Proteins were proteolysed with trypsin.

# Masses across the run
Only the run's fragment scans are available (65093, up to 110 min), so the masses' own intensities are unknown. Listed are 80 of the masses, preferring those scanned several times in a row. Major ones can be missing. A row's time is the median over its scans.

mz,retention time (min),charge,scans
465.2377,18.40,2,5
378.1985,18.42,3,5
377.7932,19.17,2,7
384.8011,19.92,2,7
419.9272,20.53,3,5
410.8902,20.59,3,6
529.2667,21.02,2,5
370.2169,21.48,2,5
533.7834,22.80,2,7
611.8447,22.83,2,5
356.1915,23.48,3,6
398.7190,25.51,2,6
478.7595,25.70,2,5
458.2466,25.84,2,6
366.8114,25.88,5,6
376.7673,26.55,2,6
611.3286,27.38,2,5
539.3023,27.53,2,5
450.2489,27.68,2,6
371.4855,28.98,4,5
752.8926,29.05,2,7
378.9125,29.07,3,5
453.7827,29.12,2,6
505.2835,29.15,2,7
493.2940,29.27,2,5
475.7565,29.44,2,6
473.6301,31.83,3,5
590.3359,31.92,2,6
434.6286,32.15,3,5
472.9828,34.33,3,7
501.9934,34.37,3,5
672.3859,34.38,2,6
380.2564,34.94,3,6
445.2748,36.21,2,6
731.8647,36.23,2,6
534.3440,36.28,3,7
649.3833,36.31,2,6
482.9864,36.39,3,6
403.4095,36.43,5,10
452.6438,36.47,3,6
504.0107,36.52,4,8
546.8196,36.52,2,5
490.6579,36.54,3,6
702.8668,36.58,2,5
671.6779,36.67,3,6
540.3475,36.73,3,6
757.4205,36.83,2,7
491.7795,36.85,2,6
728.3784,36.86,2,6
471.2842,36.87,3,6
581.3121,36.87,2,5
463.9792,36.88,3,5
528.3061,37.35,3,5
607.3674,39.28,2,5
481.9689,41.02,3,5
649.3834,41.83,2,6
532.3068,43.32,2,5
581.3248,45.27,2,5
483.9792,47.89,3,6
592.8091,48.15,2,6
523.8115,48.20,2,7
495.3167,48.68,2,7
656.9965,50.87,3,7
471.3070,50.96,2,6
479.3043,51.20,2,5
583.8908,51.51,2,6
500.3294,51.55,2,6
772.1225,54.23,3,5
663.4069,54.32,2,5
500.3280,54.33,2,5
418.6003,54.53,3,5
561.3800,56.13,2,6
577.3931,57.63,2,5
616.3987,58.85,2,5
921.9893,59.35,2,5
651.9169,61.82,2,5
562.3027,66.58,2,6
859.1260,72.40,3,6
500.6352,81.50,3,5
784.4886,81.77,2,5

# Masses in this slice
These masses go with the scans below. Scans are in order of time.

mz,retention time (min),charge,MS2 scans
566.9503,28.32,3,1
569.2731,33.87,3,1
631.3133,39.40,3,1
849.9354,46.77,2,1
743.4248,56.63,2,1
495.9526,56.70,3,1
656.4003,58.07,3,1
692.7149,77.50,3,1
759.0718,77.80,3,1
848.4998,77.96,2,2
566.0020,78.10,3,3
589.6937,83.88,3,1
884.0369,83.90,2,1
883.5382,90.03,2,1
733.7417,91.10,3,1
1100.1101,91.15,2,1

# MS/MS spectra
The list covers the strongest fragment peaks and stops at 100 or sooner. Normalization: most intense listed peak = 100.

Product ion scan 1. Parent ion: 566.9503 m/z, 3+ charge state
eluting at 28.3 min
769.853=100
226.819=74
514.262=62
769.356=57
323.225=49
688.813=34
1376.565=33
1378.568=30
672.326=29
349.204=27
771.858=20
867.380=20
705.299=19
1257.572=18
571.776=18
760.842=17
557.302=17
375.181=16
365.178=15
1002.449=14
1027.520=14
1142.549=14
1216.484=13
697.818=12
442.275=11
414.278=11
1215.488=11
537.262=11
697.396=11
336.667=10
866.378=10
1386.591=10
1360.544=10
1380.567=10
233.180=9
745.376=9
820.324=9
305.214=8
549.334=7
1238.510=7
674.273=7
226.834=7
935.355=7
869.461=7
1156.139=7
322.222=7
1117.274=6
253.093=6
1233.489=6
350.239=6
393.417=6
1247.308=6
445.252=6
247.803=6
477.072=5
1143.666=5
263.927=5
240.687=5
Marked peaks: -
Sequence: none found

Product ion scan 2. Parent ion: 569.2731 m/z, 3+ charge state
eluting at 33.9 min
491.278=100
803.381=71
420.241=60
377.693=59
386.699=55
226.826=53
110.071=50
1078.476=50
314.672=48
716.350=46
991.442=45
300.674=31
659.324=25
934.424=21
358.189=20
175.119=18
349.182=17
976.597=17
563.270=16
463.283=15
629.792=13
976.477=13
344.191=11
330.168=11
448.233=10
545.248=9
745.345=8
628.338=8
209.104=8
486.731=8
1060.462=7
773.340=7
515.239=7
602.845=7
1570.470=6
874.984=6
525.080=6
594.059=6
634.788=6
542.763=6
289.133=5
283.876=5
Marked peaks:
m/z 110.07: imm H
m/z 175.12: y1
m/z 209.10: int AH
m/z 289.13: y2-17
m/z 314.67: b3^2
m/z 330.17: y6^2
m/z 349.18: b4-18^2
m/z 358.19: b4^2
m/z 377.69: b5-18^2
m/z 386.70: b5^2
m/z 420.24: b1
m/z 448.23: y4
m/z 463.28: a2
m/z 486.73: b7-18^2
m/z 491.28: b2
m/z 515.24: b8-18^2
m/z 545.25: y5-17
m/z 563.27: parent-18^3
m/z 628.34: b3
m/z 629.79: b10^2
m/z 634.79: y13-18^2
m/z 659.32: y6
m/z 716.35: y7
m/z 803.38: y8
m/z 934.42: y9
m/z 991.44: y10
m/z 1060.46: y11-18
m/z 1078.48: y11
Sequence: [TMTpro]-DAHSGMSGPNAAMR (prob. 99%)

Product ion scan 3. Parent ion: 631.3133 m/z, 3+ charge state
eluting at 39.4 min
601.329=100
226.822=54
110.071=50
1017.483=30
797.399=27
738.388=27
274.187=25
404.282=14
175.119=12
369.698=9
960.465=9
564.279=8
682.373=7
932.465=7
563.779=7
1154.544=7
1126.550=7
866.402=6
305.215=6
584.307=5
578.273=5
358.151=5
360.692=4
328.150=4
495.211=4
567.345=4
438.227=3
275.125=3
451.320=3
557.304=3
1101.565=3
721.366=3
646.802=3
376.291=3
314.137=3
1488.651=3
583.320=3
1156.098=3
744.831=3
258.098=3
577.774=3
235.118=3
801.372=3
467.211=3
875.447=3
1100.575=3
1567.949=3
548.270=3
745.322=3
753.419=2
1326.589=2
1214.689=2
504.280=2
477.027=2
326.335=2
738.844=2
Marked peaks:
m/z 110.07: imm H
m/z 175.12: y1
m/z 235.12: int HP
m/z 274.19: y2
m/z 275.13: int HH
m/z 305.22: tag ion
m/z 328.15: int PTE
m/z 358.15: int YGH
m/z 360.69: y6-18^2
m/z 369.70: y6^2
m/z 376.29: a1
m/z 404.28: b1
m/z 438.23: y7^2
m/z 495.21: int YGHH
m/z 504.28: y4
m/z 548.27: y9^2
m/z 567.35: b2
m/z 577.77: b7^2
m/z 583.32: y5-18
m/z 584.31: y5-17
m/z 601.33: y5
m/z 682.37: b3
m/z 721.37: y6-17
m/z 738.39: y6
m/z 744.83: y12^2
m/z 797.40: b4
m/z 875.45: y7
m/z 932.47: y8
m/z 960.47: b5
m/z 1017.48: b6
m/z 1126.55: a7
m/z 1154.54: b7
m/z 1488.65: y12
Sequence: [TMTpro]-VYDDYGHHPTEVR (prob. 99%)

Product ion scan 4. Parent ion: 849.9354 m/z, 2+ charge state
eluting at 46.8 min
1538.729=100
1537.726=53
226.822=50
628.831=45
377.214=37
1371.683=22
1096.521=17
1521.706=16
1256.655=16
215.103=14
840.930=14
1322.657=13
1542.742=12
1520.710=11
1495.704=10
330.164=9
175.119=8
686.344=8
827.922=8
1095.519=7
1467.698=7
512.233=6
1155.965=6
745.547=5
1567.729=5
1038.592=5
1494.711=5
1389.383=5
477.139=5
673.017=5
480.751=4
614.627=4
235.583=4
Marked peaks:
m/z 175.12: y1
m/z 215.10: b2
m/z 330.16: int TID
m/z 377.21: y3
m/z 512.23: b5-18
m/z 628.83: y8^2
m/z 686.34: y9^2
m/z 840.93: parent-18^2
m/z 1038.59: y6
m/z 1256.66: y8
m/z 1322.66: b9
m/z 1371.68: y9
Sequence: [Acetyl]-ATIDSMNK[TMTpro]DTTR (prob. 99%)

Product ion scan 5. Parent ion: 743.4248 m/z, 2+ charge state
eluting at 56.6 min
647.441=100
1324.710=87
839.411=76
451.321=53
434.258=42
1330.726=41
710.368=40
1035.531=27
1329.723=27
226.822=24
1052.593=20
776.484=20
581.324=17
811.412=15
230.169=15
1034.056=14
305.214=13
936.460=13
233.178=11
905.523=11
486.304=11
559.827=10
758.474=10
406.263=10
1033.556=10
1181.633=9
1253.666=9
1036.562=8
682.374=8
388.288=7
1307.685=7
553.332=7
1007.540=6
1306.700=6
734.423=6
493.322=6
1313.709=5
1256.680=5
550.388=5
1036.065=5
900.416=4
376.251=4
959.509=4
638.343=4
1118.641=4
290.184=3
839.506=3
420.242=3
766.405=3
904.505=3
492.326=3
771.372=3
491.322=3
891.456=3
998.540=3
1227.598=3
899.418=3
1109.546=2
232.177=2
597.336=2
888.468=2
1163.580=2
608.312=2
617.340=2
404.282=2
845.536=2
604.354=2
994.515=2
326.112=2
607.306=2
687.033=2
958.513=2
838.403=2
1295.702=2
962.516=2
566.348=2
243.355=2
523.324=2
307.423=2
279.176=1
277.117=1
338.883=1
Marked peaks:
m/z 277.12: int FE
m/z 305.21: tag ion
m/z 406.26: a1
m/z 434.26: b1
m/z 451.32: y1
m/z 550.39: y2
m/z 553.33: a2
m/z 581.32: b2
m/z 647.44: y3
m/z 682.37: a3
m/z 710.37: b3
m/z 734.42: parent-18^2
m/z 758.47: y4-18
m/z 776.48: y4
m/z 811.41: a4
m/z 839.41: b4
m/z 905.52: y5
m/z 936.46: b5
m/z 1007.54: a6
m/z 1035.53: b6
m/z 1052.59: y6
Sequence: [TMTpro]-EFEEPVK[TMTpro] (prob. 99%)

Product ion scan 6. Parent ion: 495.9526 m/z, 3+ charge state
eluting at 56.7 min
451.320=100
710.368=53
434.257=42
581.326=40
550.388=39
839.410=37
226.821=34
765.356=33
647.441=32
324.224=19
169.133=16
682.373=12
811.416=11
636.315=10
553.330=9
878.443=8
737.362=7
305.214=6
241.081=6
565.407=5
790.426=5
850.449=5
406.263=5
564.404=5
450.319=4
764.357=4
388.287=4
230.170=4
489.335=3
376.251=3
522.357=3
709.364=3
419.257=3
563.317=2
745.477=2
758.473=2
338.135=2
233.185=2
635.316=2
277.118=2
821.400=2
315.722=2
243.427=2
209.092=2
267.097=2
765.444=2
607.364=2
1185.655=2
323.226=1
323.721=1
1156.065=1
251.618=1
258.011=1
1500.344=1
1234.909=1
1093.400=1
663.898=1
The same neutral mass as scan 5, at another charge and at about the same time. Shared peaks include that scan's b1, b2, b3, b4, y1, y2 and y3.
Marked peaks:
m/z 277.12: int FE
m/z 305.21: tag ion
m/z 324.22: y3^2
m/z 406.26: a1
m/z 434.26: b1
m/z 451.32: y1
m/z 550.39: y2
m/z 553.33: a2
m/z 563.32: b2-18
m/z 581.33: b2
m/z 647.44: y3
m/z 682.37: a3
m/z 710.37: b3
m/z 758.47: y4-18
m/z 811.42: a4
m/z 821.40: b4-18
m/z 839.41: b4
Sequence: [TMTpro]-EFEEPVK[TMTpro] (prob. 99%)

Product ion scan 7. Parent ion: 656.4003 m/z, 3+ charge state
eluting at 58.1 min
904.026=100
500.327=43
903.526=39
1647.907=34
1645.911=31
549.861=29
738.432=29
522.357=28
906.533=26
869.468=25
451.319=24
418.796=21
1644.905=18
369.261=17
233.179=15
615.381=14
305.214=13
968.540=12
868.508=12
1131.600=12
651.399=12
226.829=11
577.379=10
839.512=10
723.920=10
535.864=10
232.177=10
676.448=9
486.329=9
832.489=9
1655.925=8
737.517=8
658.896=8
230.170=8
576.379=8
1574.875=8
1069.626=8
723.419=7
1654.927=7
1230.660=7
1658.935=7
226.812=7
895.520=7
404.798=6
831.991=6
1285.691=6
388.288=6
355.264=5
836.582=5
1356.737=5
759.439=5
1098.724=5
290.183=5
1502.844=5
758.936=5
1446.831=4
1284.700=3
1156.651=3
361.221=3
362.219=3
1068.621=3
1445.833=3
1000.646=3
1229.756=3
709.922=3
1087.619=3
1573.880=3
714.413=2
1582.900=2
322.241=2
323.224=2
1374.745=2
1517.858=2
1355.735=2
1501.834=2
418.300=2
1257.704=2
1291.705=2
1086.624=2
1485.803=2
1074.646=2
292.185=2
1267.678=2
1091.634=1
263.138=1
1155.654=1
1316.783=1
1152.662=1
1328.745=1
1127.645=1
Marked peaks:
m/z 305.21: tag ion
m/z 369.26: b1^2
m/z 418.80: b2^2
m/z 451.32: y1
m/z 500.33: b3^2
m/z 522.36: y2
m/z 549.86: b4^2
m/z 615.38: b5^2
m/z 651.40: y3
m/z 658.90: b6^2
m/z 714.41: b7-18^2
m/z 723.42: b7^2
m/z 723.92: b7^2+i
m/z 737.52: b1
m/z 738.43: y4
m/z 758.94: b8^2
m/z 759.44: b8^2+i
m/z 836.58: b2
m/z 869.47: y5
m/z 968.54: y6
m/z 1098.72: b4
m/z 1131.60: y7
m/z 1229.76: b5
m/z 1230.66: y8
m/z 1316.78: b6
m/z 1445.83: b7
m/z 1446.83: b7+i
Sequence: [TMTpro]-K[TMTpro]VYVMSEAK[TMTpro] (prob. 99%)

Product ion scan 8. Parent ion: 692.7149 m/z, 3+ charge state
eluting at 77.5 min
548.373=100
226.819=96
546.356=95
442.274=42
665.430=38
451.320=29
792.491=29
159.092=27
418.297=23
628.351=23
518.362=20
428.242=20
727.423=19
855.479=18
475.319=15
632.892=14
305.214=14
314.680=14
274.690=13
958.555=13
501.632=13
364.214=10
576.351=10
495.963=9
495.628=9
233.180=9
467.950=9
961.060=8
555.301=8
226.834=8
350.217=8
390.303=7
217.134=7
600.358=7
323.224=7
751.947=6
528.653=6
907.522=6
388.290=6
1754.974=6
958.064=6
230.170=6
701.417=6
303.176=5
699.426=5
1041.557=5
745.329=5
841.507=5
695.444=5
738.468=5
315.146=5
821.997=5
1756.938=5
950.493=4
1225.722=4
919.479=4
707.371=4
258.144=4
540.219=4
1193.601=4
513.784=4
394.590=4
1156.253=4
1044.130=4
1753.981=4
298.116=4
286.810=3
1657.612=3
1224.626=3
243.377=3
Marked peaks:
m/z 159.09: imm W
m/z 274.69: y2^2
m/z 305.21: tag ion
m/z 314.68: b2^2
m/z 364.21: b3^2
m/z 428.24: b4^2
m/z 442.27: b1
m/z 451.32: y1
m/z 548.37: y2
m/z 600.36: a2
m/z 628.35: b2
m/z 695.44: y3
m/z 699.43: a3
m/z 727.42: b3
m/z 792.49: y4
m/z 855.48: b4
m/z 907.52: y5
m/z 1041.56: b5
Sequence: [TMTpro]-HWVQWQDPFPK[TMTpro] (prob. 99%)

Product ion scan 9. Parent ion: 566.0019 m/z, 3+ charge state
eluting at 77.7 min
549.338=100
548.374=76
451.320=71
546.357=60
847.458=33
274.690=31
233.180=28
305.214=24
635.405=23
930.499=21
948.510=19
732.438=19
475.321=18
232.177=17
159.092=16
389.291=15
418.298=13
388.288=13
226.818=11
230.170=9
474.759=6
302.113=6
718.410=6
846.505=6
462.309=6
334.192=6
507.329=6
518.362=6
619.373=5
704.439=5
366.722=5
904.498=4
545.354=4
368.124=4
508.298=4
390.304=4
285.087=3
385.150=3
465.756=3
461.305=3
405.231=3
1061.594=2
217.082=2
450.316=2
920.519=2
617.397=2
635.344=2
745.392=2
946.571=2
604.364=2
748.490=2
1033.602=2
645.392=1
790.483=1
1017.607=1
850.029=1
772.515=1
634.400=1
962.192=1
Marked peaks:
m/z 159.09: imm W
m/z 217.08: int DT
m/z 274.69: y2^2
m/z 302.11: int WD
m/z 305.21: tag ion
m/z 390.30: a1
m/z 418.30: b1
m/z 451.32: y1
m/z 475.32: b2
m/z 518.36: a3
m/z 546.36: b3
m/z 548.37: y2
m/z 617.40: y3-18
m/z 635.41: y3
m/z 704.44: a4
m/z 732.44: b4
m/z 748.49: y4
m/z 847.46: b5
m/z 920.52: a6
m/z 930.50: b6-18
m/z 948.51: b6
m/z 1033.60: a7
m/z 1061.59: b7
Sequence: [TMTpro]-LGAWDTLSPK[TMTpro] (prob. 99%)

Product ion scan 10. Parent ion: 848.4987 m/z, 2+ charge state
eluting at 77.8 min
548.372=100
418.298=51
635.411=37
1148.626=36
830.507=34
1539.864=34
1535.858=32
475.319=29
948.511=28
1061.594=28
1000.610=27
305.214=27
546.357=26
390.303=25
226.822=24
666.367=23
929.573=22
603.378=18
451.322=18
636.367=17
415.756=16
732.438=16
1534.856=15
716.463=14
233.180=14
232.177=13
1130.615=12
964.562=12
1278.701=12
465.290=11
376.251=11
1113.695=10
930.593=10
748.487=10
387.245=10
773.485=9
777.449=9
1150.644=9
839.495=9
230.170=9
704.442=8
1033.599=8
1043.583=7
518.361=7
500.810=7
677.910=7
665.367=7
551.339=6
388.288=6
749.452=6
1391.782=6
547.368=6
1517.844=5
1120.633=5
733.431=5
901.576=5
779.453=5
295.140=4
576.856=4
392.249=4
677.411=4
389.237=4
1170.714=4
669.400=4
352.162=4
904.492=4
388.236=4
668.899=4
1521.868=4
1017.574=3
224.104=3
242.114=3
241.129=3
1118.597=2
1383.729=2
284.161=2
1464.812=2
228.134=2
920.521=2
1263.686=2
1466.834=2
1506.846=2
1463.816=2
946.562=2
Same neutral mass as scan 9, at another charge and at about the same time. The peaks in common include that scan's b3, b4, b6, b7, y1, y2, y3 and y4.
Marked peaks:
m/z 305.21: tag ion
m/z 390.30: a1
m/z 418.30: b1
m/z 451.32: y1
m/z 475.32: b2
m/z 518.36: a3
m/z 546.36: b3
m/z 548.37: y2
m/z 635.41: y3
m/z 704.44: a4
m/z 732.44: b4
m/z 748.49: y4
m/z 839.50: parent-18^2
m/z 920.52: a6
m/z 948.51: b6
m/z 964.56: y6
m/z 1033.60: a7
m/z 1043.58: b7-18
m/z 1061.59: b7
m/z 1120.63: a8
m/z 1130.62: b8-18
m/z 1148.63: b8
m/z 1150.64: y7
m/z 1278.70: y9
Sequence: [TMTpro]-LGAWDTLSPK[TMTpro] (prob. 99%)

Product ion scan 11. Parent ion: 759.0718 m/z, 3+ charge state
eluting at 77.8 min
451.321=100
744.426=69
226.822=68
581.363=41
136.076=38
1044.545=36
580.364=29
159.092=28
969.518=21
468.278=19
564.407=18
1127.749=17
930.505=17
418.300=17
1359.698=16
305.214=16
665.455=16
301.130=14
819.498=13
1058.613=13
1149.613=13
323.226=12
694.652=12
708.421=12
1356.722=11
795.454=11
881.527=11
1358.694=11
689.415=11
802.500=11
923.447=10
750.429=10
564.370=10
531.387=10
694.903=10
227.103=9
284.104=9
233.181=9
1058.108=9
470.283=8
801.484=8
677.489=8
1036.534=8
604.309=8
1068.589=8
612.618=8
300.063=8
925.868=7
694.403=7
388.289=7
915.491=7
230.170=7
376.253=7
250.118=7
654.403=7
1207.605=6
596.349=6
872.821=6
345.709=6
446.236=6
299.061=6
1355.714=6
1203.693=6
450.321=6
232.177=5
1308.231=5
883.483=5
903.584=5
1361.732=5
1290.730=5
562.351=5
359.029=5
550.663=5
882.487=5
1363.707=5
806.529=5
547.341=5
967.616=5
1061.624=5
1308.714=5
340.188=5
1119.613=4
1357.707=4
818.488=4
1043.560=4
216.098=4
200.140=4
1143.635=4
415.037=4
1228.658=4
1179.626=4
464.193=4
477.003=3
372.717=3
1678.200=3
Marked peaks:
m/z 136.08: imm Y
m/z 159.09: imm W
m/z 216.10: int SQ
m/z 301.13: int WN
m/z 305.21: tag ion
m/z 345.71: y3-18^2
m/z 451.32: y1
m/z 464.19: int YWN
m/z 468.28: b1
m/z 562.35: y2-18
m/z 580.36: y2
m/z 581.36: b2
m/z 708.42: y3
m/z 744.43: b3
m/z 795.45: y4
m/z 882.49: y5
m/z 883.48: y5+i
m/z 930.51: b4
m/z 969.52: y6
m/z 1044.55: b5
m/z 1068.59: y7
m/z 1207.61: b6
Sequence: [TMTpro]-YIYWNYVSSSQEK[TMTpro] (prob. 90%)

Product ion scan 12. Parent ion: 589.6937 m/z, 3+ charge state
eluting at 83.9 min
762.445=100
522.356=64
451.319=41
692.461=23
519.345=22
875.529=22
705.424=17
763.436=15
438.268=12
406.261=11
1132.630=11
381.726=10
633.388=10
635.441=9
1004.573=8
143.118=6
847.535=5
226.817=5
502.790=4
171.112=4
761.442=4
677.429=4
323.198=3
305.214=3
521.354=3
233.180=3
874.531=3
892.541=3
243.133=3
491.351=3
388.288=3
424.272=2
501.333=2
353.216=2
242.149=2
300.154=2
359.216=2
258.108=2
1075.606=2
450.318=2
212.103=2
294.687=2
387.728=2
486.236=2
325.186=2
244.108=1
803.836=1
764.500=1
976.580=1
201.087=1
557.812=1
Marked peaks:
m/z 143.12: int GI-28
m/z 171.11: int GI
m/z 201.09: int EA
m/z 242.15: int AGL
m/z 243.13: int IE
m/z 244.11: int WG
m/z 258.11: int EAG
m/z 300.15: int GIE
m/z 305.21: tag ion
m/z 406.26: b1
m/z 451.32: y1
m/z 486.24: int WGIE
m/z 491.35: a2
m/z 501.33: b2-18
m/z 519.35: b2
m/z 522.36: y2
m/z 635.44: y3
m/z 677.43: a3
m/z 692.46: y4
m/z 705.42: b3
m/z 762.45: b4
m/z 847.54: a5
m/z 874.53: y6-18
m/z 875.53: b5
m/z 892.54: y6
m/z 976.58: a6
m/z 1004.57: b6
m/z 1075.61: b7
m/z 1132.63: b8
Sequence: [TMTpro]-TIWGIEAGLAK[TMTpro] (prob. 99%)

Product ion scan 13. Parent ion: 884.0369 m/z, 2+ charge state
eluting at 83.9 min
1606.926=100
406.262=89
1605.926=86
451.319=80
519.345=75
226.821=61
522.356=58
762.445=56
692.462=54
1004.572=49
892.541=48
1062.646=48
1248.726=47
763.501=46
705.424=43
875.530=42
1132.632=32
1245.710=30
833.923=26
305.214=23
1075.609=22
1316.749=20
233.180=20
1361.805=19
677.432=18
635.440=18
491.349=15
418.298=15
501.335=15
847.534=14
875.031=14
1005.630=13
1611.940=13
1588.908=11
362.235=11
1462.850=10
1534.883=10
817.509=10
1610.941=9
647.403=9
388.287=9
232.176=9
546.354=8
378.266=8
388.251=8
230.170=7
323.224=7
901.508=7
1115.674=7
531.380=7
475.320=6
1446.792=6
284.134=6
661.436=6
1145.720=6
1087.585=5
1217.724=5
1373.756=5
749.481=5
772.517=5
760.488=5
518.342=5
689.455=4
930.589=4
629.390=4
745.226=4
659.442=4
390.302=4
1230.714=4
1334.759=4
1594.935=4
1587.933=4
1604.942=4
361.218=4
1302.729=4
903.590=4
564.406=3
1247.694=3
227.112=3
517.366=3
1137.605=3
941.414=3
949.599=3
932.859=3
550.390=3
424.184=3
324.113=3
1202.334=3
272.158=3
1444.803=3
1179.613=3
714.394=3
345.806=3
The same neutral mass as scan 12, in a different charge state and at about the same time. Recurring here: that scan's b6, b7, b8, y1, y2, y3, y4 and y6.
Marked peaks:
m/z 305.21: tag ion
m/z 378.27: a1
m/z 406.26: b1
m/z 451.32: y1
m/z 491.35: a2
m/z 501.34: b2-18
m/z 519.35: b2
m/z 522.36: y2
m/z 635.44: y3
m/z 677.43: a3
m/z 692.46: y4
m/z 705.42: b3
m/z 762.45: b4
m/z 763.50: y5
m/z 847.53: a5
m/z 875.03: parent-18^2
m/z 875.53: b5
m/z 892.54: y6
m/z 1004.57: b6
m/z 1005.63: y7
m/z 1062.65: y8
m/z 1075.61: b7
m/z 1132.63: b8
m/z 1217.72: a9
m/z 1230.71: y9-18
m/z 1245.71: b9
m/z 1248.73: y9
m/z 1316.75: b10
m/z 1361.81: y10
Sequence: [TMTpro]-TIWGIEAGLAK[TMTpro] (prob. 99%)

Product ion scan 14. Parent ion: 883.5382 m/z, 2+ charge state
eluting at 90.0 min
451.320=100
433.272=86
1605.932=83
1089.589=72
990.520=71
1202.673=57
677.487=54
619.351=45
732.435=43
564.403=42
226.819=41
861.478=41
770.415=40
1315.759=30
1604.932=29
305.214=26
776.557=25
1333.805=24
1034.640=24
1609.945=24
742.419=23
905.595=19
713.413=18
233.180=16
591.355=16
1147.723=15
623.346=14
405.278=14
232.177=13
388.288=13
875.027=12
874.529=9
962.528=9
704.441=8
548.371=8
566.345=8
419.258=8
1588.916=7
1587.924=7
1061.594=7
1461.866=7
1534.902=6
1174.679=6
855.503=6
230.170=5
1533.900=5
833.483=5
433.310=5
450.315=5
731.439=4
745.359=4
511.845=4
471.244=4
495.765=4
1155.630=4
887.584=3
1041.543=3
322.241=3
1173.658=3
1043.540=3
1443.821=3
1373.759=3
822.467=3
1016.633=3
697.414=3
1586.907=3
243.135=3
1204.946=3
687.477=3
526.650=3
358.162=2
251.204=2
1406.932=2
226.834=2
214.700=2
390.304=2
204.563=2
Marked peaks:
m/z 243.14: int LE
m/z 305.21: tag ion
m/z 358.16: int EEV
m/z 405.28: a1
m/z 433.27: b1
m/z 433.31: y1-18
m/z 451.32: y1
m/z 471.24: int LEEV
m/z 564.40: y2
m/z 591.36: a2
m/z 619.35: b2
m/z 677.49: y3
m/z 704.44: a3
m/z 732.44: b3
m/z 776.56: y4
m/z 833.48: a4
m/z 861.48: b4
m/z 874.53: parent-18^2
m/z 875.03: parent-17^2
m/z 887.58: y5-18
m/z 905.60: y5
m/z 962.53: a5
m/z 990.52: b5
m/z 1016.63: y6-18
m/z 1034.64: y6
m/z 1061.59: a6
m/z 1089.59: b6
m/z 1147.72: y7
m/z 1174.68: a7
m/z 1202.67: b7
m/z 1315.76: b8
m/z 1333.81: y8
Sequence: [TMTpro]-QWLEEVLLK[TMTpro] (prob. 99%)

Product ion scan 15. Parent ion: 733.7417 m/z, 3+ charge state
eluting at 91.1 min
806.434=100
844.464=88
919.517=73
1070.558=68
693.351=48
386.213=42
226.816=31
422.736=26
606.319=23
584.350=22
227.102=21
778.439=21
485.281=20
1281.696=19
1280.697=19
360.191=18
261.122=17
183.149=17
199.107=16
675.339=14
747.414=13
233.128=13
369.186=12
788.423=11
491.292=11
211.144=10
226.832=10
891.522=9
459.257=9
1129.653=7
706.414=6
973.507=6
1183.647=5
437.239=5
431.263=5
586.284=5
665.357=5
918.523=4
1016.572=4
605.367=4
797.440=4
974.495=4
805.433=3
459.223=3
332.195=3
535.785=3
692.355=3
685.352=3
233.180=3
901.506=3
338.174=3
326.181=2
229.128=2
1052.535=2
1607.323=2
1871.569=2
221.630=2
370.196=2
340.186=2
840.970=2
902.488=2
Marked peaks:
m/z 183.15: int LP-28
m/z 199.11: int PE-28
m/z 211.14: int LP
m/z 227.10: int PE
m/z 233.13: int PY-28
m/z 261.12: int PY
m/z 340.19: int LPE
m/z 360.19: int PYV
m/z 369.19: y4-17
m/z 386.21: y4
m/z 422.74: y8^2
m/z 437.24: int PLPE
m/z 459.26: int PYVV
m/z 485.28: y5
m/z 491.29: b1
m/z 535.79: y10^2
m/z 584.35: y6
m/z 586.28: int PEPYV
m/z 606.32: b2
m/z 665.36: a3
m/z 675.34: b3-18
m/z 685.35: int PEPYVV
m/z 693.35: b3
m/z 747.41: y7
m/z 778.44: a4
m/z 788.42: b4-18
m/z 806.43: b4
m/z 844.46: y8
m/z 891.52: a5
m/z 901.51: b5-18
m/z 919.52: b5
m/z 973.51: y9
m/z 1016.57: b6
m/z 1070.56: y10
m/z 1129.65: b7
m/z 1183.65: y11
m/z 1280.70: y12
m/z 1281.70: y12+i
Sequence: [TMTpro]-WDSLLPLPEPYVVPGGR (prob. 99%)

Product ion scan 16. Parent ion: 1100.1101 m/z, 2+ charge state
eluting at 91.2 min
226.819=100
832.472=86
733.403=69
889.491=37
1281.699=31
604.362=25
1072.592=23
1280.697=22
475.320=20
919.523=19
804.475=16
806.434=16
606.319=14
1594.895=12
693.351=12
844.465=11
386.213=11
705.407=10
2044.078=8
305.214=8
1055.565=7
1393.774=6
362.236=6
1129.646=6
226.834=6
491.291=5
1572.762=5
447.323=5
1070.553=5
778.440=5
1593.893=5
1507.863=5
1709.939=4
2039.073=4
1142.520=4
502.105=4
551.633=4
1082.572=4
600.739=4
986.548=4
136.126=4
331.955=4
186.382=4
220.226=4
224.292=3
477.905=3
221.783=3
Same neutral mass as scan 15, at another charge and at about the same time. The peaks in common include that scan's b3, b4, b5, b7, y4, y8, y10 and y12.
Marked peaks:
m/z 305.21: tag ion
m/z 386.21: y4
m/z 491.29: b1
m/z 606.32: b2
m/z 693.35: b3
m/z 778.44: a4
m/z 806.43: b4
m/z 844.47: y8
m/z 919.52: b5
m/z 1070.55: y10
m/z 1129.65: b7
m/z 1280.70: y12
m/z 1281.70: y12+i
m/z 1393.77: y13
m/z 1593.89: y15
Sequence: [TMTpro]-WDSLLPLPEPYVVPGGR (prob. 99%)

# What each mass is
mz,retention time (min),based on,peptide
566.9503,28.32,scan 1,unknown
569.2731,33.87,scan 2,[TMTpro]-DAHSGMSGPNAAMR
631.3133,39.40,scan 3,[TMTpro]-VYDDYGHHPTEVR
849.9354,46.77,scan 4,[Acetyl]-ATIDSMNK[TMTpro]DTTR
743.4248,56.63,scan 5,[TMTpro]-EFEEPVK[TMTpro]
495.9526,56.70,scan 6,[TMTpro]-EFEEPVK[TMTpro]
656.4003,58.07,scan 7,[TMTpro]-K[TMTpro]VYVMSEAK[TMTpro]
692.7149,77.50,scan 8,[TMTpro]-HWVQWQDPFPK[TMTpro]
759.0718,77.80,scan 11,[TMTpro]-YIYWNYVSSSQEK[TMTpro]
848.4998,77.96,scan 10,[TMTpro]-LGAWDTLSPK[TMTpro]
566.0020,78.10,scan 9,[TMTpro]-LGAWDTLSPK[TMTpro]
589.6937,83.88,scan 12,[TMTpro]-TIWGIEAGLAK[TMTpro]
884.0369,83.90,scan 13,[TMTpro]-TIWGIEAGLAK[TMTpro]
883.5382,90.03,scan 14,[TMTpro]-QWLEEVLLK[TMTpro]
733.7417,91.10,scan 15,[TMTpro]-WDSLLPLPEPYVVPGGR
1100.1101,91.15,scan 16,[TMTpro]-WDSLLPLPEPYVVPGGR